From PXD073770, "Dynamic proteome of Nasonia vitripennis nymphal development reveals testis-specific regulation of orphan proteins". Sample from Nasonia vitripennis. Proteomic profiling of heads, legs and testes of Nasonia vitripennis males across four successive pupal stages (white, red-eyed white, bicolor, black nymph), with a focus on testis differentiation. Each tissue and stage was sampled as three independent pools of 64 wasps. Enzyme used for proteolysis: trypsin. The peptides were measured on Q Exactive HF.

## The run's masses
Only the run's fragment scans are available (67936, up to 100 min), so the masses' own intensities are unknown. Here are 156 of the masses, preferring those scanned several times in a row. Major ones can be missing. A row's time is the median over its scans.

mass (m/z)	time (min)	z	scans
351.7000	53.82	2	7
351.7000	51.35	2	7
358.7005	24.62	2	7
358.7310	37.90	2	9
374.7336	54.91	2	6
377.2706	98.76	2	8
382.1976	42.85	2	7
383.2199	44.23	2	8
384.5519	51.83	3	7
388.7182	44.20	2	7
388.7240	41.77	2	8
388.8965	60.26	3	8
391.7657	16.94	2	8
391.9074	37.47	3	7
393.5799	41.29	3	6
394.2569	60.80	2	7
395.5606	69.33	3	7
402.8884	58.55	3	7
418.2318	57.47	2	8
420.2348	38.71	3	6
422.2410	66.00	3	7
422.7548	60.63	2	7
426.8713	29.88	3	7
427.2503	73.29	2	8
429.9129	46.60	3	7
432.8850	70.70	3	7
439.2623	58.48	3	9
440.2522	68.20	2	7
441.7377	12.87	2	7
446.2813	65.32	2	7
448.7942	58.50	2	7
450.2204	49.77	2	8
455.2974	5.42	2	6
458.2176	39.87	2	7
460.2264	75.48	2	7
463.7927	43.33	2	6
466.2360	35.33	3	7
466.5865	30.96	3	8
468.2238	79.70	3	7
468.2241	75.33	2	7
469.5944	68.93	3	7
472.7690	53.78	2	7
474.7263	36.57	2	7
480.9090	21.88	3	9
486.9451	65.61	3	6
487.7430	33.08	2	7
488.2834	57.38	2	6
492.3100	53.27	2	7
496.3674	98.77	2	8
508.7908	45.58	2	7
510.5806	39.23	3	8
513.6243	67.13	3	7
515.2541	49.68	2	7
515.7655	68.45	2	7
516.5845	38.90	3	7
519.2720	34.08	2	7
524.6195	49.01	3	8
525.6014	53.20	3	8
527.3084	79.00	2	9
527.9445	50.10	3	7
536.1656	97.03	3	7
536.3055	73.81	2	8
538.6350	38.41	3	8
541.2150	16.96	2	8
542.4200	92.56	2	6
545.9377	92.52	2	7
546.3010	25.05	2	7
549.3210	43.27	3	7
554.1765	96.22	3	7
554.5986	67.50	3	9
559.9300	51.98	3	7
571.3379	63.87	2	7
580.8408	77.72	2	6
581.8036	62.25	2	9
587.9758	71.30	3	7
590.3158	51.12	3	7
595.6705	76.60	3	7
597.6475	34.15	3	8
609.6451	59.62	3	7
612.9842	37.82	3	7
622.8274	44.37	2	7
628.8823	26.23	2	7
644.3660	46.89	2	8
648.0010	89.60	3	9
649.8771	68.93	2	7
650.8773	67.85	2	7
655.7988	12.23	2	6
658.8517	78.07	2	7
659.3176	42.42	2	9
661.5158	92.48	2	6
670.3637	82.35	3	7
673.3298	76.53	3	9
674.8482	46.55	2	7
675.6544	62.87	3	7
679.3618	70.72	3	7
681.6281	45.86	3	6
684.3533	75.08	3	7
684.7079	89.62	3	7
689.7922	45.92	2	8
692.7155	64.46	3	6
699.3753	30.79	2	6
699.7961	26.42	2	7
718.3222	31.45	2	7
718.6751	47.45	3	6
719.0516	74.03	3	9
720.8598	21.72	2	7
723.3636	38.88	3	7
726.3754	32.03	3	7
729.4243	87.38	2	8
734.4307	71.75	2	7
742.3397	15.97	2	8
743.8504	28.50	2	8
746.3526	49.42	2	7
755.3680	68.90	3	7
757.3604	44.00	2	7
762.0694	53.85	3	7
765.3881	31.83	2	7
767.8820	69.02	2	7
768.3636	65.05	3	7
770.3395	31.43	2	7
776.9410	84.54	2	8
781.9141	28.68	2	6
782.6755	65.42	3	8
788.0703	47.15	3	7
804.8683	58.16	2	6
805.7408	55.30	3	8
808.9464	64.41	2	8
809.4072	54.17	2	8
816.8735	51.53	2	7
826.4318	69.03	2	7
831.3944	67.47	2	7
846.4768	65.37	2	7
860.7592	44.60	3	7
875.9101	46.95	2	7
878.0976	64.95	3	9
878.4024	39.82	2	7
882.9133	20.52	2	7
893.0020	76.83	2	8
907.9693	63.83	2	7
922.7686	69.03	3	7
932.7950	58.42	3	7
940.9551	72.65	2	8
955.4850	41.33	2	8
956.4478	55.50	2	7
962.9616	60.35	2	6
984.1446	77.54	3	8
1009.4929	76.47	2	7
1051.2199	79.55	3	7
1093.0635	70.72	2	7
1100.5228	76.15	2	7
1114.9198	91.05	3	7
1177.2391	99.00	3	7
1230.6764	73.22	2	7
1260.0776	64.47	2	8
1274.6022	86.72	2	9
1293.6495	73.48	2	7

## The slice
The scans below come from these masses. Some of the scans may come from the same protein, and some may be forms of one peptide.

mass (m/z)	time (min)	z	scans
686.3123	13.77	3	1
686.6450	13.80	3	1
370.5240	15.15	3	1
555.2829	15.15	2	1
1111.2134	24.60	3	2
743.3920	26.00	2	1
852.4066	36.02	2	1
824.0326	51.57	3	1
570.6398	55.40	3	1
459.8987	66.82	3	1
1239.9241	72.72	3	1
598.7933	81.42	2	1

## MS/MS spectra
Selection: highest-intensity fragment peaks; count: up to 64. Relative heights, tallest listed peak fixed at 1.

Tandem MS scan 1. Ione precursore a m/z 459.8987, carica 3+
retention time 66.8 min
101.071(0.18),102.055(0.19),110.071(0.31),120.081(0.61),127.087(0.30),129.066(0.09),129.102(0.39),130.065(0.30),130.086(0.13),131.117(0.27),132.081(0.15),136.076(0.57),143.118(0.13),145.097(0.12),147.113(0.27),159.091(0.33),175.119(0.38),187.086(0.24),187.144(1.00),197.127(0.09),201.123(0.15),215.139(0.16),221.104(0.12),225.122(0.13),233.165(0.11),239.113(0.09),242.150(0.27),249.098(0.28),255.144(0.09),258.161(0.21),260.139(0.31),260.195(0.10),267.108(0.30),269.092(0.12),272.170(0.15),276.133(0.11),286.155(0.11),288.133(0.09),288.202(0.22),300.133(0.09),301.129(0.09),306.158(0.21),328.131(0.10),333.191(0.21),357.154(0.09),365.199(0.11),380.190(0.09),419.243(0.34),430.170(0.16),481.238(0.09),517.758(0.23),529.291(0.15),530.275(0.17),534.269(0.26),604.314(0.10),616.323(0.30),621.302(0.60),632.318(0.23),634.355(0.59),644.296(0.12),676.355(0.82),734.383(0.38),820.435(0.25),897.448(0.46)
Fragment assignments:
102.055,E immonium
110.071,H immonium
136.076,Y immonium
175.119,y1
187.144,a2
197.127,b2-H2O
215.139,b2
306.158,y2
380.190,internal LEH
419.243,y3
430.170,internal EHY
481.238,b4
517.758,y8++
534.269,y4
621.302,y5
644.296,b5
734.383,y6
897.448,y7
Plausible peptides:
1) TLEHYLSDIMR: 99%
From: RRM domain-containing protein (A0A7M7QBG1)

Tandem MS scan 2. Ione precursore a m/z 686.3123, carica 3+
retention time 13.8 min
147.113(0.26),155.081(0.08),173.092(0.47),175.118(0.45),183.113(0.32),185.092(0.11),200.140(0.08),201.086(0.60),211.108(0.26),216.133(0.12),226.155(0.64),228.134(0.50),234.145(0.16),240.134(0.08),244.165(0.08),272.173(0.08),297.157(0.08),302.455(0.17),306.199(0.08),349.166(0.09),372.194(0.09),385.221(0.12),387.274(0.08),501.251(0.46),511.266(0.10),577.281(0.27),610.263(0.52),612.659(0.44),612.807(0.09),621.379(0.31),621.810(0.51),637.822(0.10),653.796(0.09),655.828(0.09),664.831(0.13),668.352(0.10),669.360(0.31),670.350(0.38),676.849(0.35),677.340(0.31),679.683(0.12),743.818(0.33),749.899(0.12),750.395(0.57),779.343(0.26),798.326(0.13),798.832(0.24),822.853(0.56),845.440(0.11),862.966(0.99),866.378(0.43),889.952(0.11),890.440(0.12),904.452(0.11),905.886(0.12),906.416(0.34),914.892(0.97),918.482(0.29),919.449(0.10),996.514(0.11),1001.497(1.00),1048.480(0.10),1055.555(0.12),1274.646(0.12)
Fragment assignments:
147.113,y1
200.140,a2
211.108,b2-NH3
216.133,y2-H2O
228.134,b2
234.145,y2
349.166,y3
610.263,y18+++
743.818,y14++
779.343,y15++
822.853,y16++
866.378,y17++
905.886,y18-H2O++
914.892,y18++
Plausible peptides:
1) LNPSSASMSQHGASSHQDSK at M+1: 90%
From: Sorting nexin-27 (100123482, A0A7M7IVS5)

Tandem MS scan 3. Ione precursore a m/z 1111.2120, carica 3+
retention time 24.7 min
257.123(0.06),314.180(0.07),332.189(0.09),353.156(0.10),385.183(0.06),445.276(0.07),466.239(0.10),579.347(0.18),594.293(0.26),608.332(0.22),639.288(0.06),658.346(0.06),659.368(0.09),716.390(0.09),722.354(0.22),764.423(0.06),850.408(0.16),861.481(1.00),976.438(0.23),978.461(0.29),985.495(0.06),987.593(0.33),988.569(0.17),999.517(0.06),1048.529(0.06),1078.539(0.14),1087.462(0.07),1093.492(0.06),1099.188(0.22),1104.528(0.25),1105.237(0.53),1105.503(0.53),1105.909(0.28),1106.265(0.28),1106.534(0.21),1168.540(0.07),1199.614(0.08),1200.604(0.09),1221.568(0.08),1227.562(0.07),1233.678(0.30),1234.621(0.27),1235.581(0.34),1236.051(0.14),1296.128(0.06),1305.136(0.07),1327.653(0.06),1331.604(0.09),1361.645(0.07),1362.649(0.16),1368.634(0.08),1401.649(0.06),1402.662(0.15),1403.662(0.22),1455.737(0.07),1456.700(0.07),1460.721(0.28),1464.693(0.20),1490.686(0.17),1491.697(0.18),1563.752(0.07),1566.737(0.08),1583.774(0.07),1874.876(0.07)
Fragment assignments:
314.180,y3-H2O
332.189,y3
353.156,b3
385.183,internal QQQ
445.276,y4
466.239,b4
594.293,b5
608.332,y5
722.354,b6
764.423,y7
850.408,b7
861.481,y8
978.461,b8
1048.529,y18++
1078.539,a9
1104.528,p-H2O+++
1106.534,b9
1199.614,y11
1296.128,y22-NH3++
1327.653,y12
1361.645,b23++
1362.649,b11
1455.737,y13
1490.686,b12
1491.697,b12 isotope
1563.752,b26++
1566.737,y14-NH3
1583.774,y14
1874.876,b15
Plausible peptides:
1) HSQLQQQQQQQQQQQQQNSHPGVYLQGK at M+2: 99%
From: RRM domain-containing protein (A0A7M7QBG1)

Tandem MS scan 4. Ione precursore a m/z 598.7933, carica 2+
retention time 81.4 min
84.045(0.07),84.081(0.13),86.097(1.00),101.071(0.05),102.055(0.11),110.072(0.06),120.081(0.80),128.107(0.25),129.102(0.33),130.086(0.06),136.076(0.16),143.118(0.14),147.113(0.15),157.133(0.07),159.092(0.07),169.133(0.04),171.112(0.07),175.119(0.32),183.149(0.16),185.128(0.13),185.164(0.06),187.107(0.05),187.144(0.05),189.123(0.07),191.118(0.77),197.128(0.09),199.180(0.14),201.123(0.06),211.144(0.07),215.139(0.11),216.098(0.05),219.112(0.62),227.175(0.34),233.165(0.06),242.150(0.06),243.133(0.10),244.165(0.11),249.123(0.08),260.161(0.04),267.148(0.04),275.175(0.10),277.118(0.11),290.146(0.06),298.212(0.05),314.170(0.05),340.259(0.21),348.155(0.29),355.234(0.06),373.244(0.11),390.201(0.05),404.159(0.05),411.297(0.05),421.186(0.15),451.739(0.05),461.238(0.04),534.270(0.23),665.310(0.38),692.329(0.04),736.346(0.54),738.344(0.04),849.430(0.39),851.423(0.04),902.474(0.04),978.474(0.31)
Fragment assignments:
84.045,E-H2O immonium
86.097,L/I immonium
102.055,E immonium
120.081,F immonium
157.133,internal LA-CO
175.119,y1
185.128,internal LA
191.118,a2
215.139,internal EL-CO
219.112,b2
243.133,internal EL
249.123,internal FE-CO
277.118,internal FE
290.146,y2
314.170,internal ELA
348.155,b3
390.201,internal FEL
404.159,y3-NH3
421.186,y3
461.238,b4
534.270,y4
665.310,y5
736.346,y6
849.430,y7
978.474,y8
Plausible peptides:
1) AFELAMIMDR: 99%
From: RRM domain-containing protein (A0A7M7QBG1)

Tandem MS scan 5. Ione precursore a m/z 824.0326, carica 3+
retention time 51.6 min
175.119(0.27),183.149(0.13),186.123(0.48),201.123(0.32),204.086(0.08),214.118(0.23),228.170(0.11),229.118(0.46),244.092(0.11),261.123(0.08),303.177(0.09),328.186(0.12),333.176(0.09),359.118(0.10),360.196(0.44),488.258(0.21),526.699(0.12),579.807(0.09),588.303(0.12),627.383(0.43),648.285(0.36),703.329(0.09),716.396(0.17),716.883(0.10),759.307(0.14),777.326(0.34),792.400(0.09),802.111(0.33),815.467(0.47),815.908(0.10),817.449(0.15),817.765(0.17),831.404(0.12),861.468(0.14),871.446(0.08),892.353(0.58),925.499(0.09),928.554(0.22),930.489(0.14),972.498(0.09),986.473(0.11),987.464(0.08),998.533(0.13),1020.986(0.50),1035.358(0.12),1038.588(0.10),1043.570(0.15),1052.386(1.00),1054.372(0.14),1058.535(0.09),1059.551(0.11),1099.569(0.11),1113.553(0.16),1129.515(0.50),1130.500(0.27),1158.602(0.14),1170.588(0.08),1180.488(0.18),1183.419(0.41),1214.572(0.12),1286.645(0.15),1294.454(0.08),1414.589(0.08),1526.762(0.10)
Fragment assignments:
175.119,y1
201.123,a2
228.170,internal VK
229.118,b2
244.092,internal DQ
261.123,internal PY
303.177,y2
328.186,b3
359.118,internal DDQ
360.196,y3
488.258,y4
526.699,y8++
579.807,b10++
588.303,internal PYVLD
648.285,y5
703.329,internal PYVLDD
716.396,b6
759.307,y6-H2O
777.326,y6
815.467,b7
892.353,y7
928.554,b8
1035.358,y8-NH3
1043.570,b9
1052.386,y8
1158.602,b10
1183.419,y9
1286.645,b11
1294.454,y10-NH3
Plausible peptides:
1) VEVKPYVLDDQMC[Carbamidomethyl]DEC[Carbamidomethyl]QGQR at M+1: 99%
From: RRM domain-containing protein (A0A7M7QBG1)

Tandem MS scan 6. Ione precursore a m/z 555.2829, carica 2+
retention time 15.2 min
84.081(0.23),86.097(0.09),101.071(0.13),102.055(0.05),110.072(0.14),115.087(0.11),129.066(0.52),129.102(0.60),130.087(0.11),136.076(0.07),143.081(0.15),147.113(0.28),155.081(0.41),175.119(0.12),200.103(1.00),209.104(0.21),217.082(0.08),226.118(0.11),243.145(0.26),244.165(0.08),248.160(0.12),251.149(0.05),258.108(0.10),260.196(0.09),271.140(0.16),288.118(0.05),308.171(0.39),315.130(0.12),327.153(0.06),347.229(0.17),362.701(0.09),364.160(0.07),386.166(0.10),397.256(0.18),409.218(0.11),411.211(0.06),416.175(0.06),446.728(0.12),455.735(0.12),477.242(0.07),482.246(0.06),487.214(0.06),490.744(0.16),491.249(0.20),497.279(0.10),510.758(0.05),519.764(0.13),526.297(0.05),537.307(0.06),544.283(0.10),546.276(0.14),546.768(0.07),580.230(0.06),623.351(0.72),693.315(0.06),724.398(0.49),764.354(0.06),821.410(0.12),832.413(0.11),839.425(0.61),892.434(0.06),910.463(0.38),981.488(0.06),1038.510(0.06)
Fragment assignments:
84.081,K-NH3 immonium
86.097,L/I immonium
101.071,a2
102.055,E immonium
110.072,H immonium
115.087,internal AA-CO
129.066,b2
129.102,y1-H2O
130.087,y1-NH3
143.081,internal AA
147.113,y1
200.103,b3
217.082,internal DT
243.145,a4
251.149,internal HL
258.108,internal AAD
260.196,y2
271.140,b4
288.118,internal ADT
315.130,internal GAAD
362.701,y6++
364.160,internal PEH
386.166,b5
397.256,y3
411.211,y7-H2O++
446.728,y8-H2O++
455.735,y8++
477.242,internal PEHL
482.246,y9-H2O++
487.214,b6
491.249,y9++
510.758,y10-H2O++
519.764,y10++
526.297,y4
546.276,p-H2O++
546.768,p-NH3++
623.351,y5
724.398,y6
821.410,y7-H2O
839.425,y7
910.463,y8
Plausible peptides:
1) AGAADTPEHLK: 99%
From: RRM domain-containing protein (A0A7M7QBG1)

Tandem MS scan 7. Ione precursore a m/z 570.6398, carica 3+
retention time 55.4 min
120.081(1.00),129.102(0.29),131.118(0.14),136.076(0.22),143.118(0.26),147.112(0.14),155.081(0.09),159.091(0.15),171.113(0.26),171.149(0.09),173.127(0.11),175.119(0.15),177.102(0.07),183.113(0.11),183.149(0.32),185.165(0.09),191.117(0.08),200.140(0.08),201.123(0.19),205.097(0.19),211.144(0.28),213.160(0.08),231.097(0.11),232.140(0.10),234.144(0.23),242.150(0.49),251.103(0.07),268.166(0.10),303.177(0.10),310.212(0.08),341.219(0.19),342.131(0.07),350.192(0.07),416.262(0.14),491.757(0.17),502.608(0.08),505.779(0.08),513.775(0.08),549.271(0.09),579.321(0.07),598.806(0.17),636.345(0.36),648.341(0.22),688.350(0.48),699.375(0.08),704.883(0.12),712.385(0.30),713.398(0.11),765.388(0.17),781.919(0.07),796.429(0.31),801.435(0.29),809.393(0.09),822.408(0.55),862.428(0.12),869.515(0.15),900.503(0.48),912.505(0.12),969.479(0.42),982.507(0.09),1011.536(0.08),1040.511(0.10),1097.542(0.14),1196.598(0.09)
Fragment assignments:
120.081,F immonium
129.102,y1-H2O
147.112,y1
159.091,W immonium
177.102,a2
205.097,b2
234.144,y2
268.166,internal GPL
310.212,internal PLV
350.192,y6++
491.757,y8++
502.608,y13+++
549.271,y9++
598.806,y10++
648.341,y11++
699.375,y6
704.883,y12++
781.919,y14++
796.429,y7
982.507,y8
1011.536,b9
1097.542,y9
1196.598,y10
Plausible peptides:
1) FGPLVVDWPHKAESK: 99%
From: RRM domain-containing protein (A0A7M7QBG1)

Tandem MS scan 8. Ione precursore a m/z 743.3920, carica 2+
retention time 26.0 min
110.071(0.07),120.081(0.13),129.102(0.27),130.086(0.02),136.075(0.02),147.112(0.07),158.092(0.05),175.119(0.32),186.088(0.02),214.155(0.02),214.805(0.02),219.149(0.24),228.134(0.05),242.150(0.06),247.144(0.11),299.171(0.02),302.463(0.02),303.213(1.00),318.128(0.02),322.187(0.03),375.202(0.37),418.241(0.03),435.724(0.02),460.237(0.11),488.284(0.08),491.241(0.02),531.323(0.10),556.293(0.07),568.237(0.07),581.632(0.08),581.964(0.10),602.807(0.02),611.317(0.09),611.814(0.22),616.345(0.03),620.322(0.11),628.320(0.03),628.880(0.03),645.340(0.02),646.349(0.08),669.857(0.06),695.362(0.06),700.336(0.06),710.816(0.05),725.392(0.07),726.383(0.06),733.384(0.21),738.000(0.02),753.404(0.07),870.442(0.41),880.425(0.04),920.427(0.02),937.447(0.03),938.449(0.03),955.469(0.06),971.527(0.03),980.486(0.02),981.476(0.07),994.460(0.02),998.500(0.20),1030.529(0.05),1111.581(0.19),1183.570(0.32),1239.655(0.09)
Fragment assignments:
110.071,H immonium
120.081,F immonium
158.092,y1-NH3
175.119,y1
214.155,internal QL-CO
219.149,a2
228.134,internal VQ
242.150,internal QL
247.144,b2
303.213,y2
375.202,b3
418.241,y3
435.724,y7++
488.284,b4
491.241,y8-NH3++
531.323,y4
556.293,y9++
611.317,y10-H2O++
611.814,y10-NH3++
616.345,b5
620.322,y10++
646.349,y5
669.857,y11++
733.384,y6
753.404,b6
870.442,y7
937.447,b8-H2O
938.449,b8-H2O isotope
955.469,b8
980.486,y8-H2O
981.476,y8-NH3
998.500,y8
1111.581,y9
1183.570,b10
Plausible peptides:
1) FVQLQHSDIDKR: 99%
From: RRM domain-containing protein (A0A7M7QBG1)

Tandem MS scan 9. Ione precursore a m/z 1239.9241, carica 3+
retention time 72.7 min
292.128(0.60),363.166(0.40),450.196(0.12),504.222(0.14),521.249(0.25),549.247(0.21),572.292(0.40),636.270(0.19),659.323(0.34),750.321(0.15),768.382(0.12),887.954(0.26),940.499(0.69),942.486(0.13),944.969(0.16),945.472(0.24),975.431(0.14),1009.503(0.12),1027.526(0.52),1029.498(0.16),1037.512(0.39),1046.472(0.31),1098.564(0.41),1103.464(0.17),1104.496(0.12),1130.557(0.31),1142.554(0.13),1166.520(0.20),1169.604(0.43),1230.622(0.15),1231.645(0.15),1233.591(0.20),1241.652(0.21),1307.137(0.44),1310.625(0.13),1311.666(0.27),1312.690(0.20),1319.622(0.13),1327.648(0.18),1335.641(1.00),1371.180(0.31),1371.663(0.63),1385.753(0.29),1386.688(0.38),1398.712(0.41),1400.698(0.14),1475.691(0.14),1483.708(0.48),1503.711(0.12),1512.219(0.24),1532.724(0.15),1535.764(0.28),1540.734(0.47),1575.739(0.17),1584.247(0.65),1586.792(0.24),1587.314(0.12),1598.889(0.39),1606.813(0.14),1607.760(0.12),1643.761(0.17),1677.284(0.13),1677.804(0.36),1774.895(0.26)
Fragment assignments:
292.128,b3
363.166,b4
521.249,a5
549.247,b5
572.292,y4
636.270,b6
659.323,y5
750.321,b8
768.382,y15++
887.954,y18++
940.499,y8
944.969,y19++
945.472,y19++ isotope
975.431,b10
1009.503,y9-H2O
1027.526,y9
1037.512,y21++
1046.472,b11
1098.564,y10
1130.557,y22++
1169.604,y11
1233.591,p-NH3+++
1307.137,y25++
1311.666,y13
1335.641,y26++
1371.180,y27++
1398.712,y14
1483.708,y29++
1503.711,y30-NH3++
1512.219,y30++
1535.764,y15
1540.734,y31++
1575.739,y32-NH3++
1584.247,y32++
1606.813,y16
1677.284,y33++
1774.895,y18
Plausible peptides:
1) GYAAWSGGPQAGPQQWGQNPAAHSAAAASPALSPWNR at M+2: 99%
From: RRM domain-containing protein (A0A7M7QBG1)

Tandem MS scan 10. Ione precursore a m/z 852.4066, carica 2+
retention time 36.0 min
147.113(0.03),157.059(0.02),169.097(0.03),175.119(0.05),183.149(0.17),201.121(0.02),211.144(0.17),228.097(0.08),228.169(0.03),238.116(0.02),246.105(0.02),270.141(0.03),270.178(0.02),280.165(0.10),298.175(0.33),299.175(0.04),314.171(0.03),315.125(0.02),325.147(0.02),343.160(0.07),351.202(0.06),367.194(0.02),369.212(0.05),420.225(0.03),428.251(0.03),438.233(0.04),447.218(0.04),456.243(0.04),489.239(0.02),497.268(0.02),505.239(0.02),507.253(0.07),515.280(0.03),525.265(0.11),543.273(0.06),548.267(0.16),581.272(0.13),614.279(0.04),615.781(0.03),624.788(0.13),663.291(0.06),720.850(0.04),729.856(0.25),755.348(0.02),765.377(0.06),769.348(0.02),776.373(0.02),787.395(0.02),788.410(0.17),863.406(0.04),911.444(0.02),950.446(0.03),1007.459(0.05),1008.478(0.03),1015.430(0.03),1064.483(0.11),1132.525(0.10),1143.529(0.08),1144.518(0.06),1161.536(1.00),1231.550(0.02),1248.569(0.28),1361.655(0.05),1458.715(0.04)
Fragment assignments:
147.113,y1
157.059,b2-H2O
169.097,internal AP
183.149,internal PL-CO
211.144,internal PL
228.097,b3-H2O
246.105,b3
280.165,internal PLS-H2O
298.175,internal PLS
325.147,b4-H2O
343.160,b4
369.212,internal SAPL
428.251,a5
438.233,b5-H2O
447.218,y4
456.243,b5
515.280,a6
525.265,b6-H2O
543.273,b6
548.267,y5
581.272,y12++
615.781,y13-H2O++
624.788,y13++
663.291,y6
720.850,y15-H2O++
729.856,y15++
765.377,y16++
776.373,y7
863.406,y8
950.446,y9
1007.459,y10
1064.483,y11
1143.529,y12-H2O
1144.518,y12-NH3
1161.536,y12
1231.550,y13-NH3
1248.569,y13
1361.655,y14
1458.715,y15
Plausible peptides:
1) SSAPLSPGGSSLDTGNEK: 99%
From: RRM domain-containing protein (A0A7M7QBG1)

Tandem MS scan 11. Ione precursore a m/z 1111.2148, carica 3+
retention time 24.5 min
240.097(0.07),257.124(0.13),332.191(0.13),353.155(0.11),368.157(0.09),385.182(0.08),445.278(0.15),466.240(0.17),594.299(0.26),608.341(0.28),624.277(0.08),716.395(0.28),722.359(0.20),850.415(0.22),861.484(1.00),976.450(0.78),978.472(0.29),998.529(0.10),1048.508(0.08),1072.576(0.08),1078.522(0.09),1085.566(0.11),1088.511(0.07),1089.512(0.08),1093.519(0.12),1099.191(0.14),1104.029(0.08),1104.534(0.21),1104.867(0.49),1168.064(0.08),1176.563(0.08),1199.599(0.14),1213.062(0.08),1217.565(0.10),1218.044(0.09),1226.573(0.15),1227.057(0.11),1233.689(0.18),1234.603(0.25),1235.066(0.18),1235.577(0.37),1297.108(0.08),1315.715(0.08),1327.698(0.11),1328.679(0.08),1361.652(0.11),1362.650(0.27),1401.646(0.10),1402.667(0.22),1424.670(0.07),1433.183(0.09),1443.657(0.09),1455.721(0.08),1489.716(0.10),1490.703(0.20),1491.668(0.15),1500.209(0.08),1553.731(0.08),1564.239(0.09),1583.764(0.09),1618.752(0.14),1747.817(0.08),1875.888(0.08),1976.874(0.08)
Fragment assignments:
257.124,internal QQ
332.191,y3
353.155,b3
385.182,internal QQQ
445.278,y4
466.240,b4
594.299,b5
608.341,y5
722.359,b6
850.415,b7
861.484,y8
978.472,b8
998.529,y9
1048.508,y18++
1085.566,y10
1088.511,b9-H2O
1089.512,b9-NH3
1104.029,y19-NH3++
1104.534,p-H2O+++
1104.867,p-NH3+++
1168.064,y20-NH3++
1176.563,y20++
1199.599,y11
1217.565,b10-NH3
1226.573,b20-NH3++
1234.603,b10
1235.066,b20++
1235.577,b20++ isotope
1327.698,y12
1361.652,b23++
1362.650,b11
1455.721,y13
1490.703,b12
1583.764,y14
1618.752,b13
Plausible peptides:
1) HSQLQQQQQQQQQQQQQNSHPGVYLQGK at M+2: 75%
2) HSQLQQQQQQQQQQ[Deamidated]QQQNSHPGVYLQGK at M+1: 15%
Deamidation and a 13C precursor both add about 1 Da.
From: RRM domain-containing protein (A0A7M7QBG1)

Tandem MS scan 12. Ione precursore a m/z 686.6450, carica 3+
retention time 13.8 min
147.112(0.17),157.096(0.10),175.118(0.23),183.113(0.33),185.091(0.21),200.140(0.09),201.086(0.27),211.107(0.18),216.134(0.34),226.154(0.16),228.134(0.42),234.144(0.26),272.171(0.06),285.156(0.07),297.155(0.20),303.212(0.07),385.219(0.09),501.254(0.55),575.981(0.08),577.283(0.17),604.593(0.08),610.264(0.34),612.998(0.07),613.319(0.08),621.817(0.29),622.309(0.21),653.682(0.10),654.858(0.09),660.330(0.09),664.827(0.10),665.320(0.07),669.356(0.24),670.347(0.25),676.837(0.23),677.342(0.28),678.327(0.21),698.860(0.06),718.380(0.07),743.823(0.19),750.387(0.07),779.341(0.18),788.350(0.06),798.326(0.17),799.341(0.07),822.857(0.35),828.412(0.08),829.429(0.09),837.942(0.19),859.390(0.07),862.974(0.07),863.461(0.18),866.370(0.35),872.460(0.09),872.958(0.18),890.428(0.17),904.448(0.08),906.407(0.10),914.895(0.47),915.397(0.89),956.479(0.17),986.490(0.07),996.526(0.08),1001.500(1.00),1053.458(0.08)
Fragment assignments:
147.112,y1
200.140,a2
211.107,b2-NH3
216.134,y2-H2O
228.134,b2
234.144,y2
610.264,y18+++
743.823,y14++
779.341,y15++
788.350,b8
822.857,y16++
859.390,y8
866.370,y17++
914.895,y18++
915.397,y18++ isotope
1053.458,y10
Plausible peptides:
1) LNPSSASMSQHGASSHQDSK at M+2: 99%
From: Sorting nexin-27 (100123482, A0A7M7IVS5)

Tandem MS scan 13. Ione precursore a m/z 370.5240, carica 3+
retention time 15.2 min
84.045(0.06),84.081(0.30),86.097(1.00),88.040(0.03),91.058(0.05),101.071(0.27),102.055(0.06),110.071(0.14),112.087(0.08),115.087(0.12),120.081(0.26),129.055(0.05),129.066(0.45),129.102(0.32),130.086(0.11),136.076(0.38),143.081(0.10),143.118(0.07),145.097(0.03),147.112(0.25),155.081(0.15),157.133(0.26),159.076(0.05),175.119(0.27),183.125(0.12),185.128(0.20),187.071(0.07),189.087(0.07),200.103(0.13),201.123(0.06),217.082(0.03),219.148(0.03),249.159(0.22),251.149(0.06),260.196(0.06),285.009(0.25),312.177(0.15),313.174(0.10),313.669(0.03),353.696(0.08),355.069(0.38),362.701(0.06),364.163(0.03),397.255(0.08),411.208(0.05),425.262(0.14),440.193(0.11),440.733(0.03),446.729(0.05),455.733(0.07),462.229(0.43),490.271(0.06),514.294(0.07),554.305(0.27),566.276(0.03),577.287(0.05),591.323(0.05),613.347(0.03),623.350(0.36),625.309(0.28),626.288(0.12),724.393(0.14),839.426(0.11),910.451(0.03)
Same neutral mass as scan 6, in a different charge state and at about the same time. The peaks in common include that scan's y2, y3, y5, y6, y6++, y7, y8 and y8++.
Fragment assignments:
84.045,E-H2O immonium
84.081,K-NH3 immonium
86.097,L/I immonium
88.040,D immonium
101.071,a2
102.055,E immonium
110.071,H immonium
129.066,b2
129.102,y1-H2O
130.086,y1-NH3
147.112,y1
200.103,b3
260.196,y2
312.177,y5++
353.696,y6-H2O++
362.701,y6++
364.163,internal PEH
397.255,y3
411.208,y7-H2O++
446.729,y8-H2O++
455.733,y8++
623.350,y5
724.393,y6
839.426,y7
910.451,y8
Plausible peptides:
1) AGAADTPEHLK: 99%
From: RRM domain-containing protein (A0A7M7QBG1)

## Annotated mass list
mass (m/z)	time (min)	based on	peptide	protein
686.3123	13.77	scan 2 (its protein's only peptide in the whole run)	LNPSSASMSQHGASSHQDSK at M+1	Sorting nexin-27 (A0A7M7IVS5) (rests on one peptide)
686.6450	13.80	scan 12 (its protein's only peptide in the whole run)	LNPSSASMSQHGASSHQDSK at M+2	Sorting nexin-27 (A0A7M7IVS5) (rests on one peptide)
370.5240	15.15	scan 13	AGAADTPEHLK	RRM domain-containing protein (A0A7M7QBG1)
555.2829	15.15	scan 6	AGAADTPEHLK	RRM domain-containing protein (A0A7M7QBG1)
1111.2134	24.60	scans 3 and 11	HSQLQQQQQQQQQQQQQNSHPGVYLQGK at M+2	RRM domain-containing protein (A0A7M7QBG1)
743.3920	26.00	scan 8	FVQLQHSDIDKR	RRM domain-containing protein (A0A7M7QBG1)
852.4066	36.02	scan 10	SSAPLSPGGSSLDTGNEK	RRM domain-containing protein (A0A7M7QBG1)
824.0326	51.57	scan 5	VEVKPYVLDDQMC[Carbamidomethyl]DEC[Carbamidomethyl]QGQR at M+1	RRM domain-containing protein (A0A7M7QBG1)
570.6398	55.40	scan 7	FGPLVVDWPHKAESK	RRM domain-containing protein (A0A7M7QBG1)
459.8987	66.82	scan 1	TLEHYLSDIMR	RRM domain-containing protein (A0A7M7QBG1)
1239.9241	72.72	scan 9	GYAAWSGGPQAGPQQWGQNPAAHSAAAASPALSPWNR at M+2	RRM domain-containing protein (A0A7M7QBG1)
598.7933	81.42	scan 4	AFELAMIMDR	RRM domain-containing protein (A0A7M7QBG1)

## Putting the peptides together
- Scans 1, 3, 4, 5, 6, 7, 8, 9, 10, 11 and 13: 9 peptides of RRM domain-containing protein (A0A7M7QBG1). These scans cover residues 46-63, 211-275, 400-421, 594-608, 692-701 and 742-773 of its 828 residues.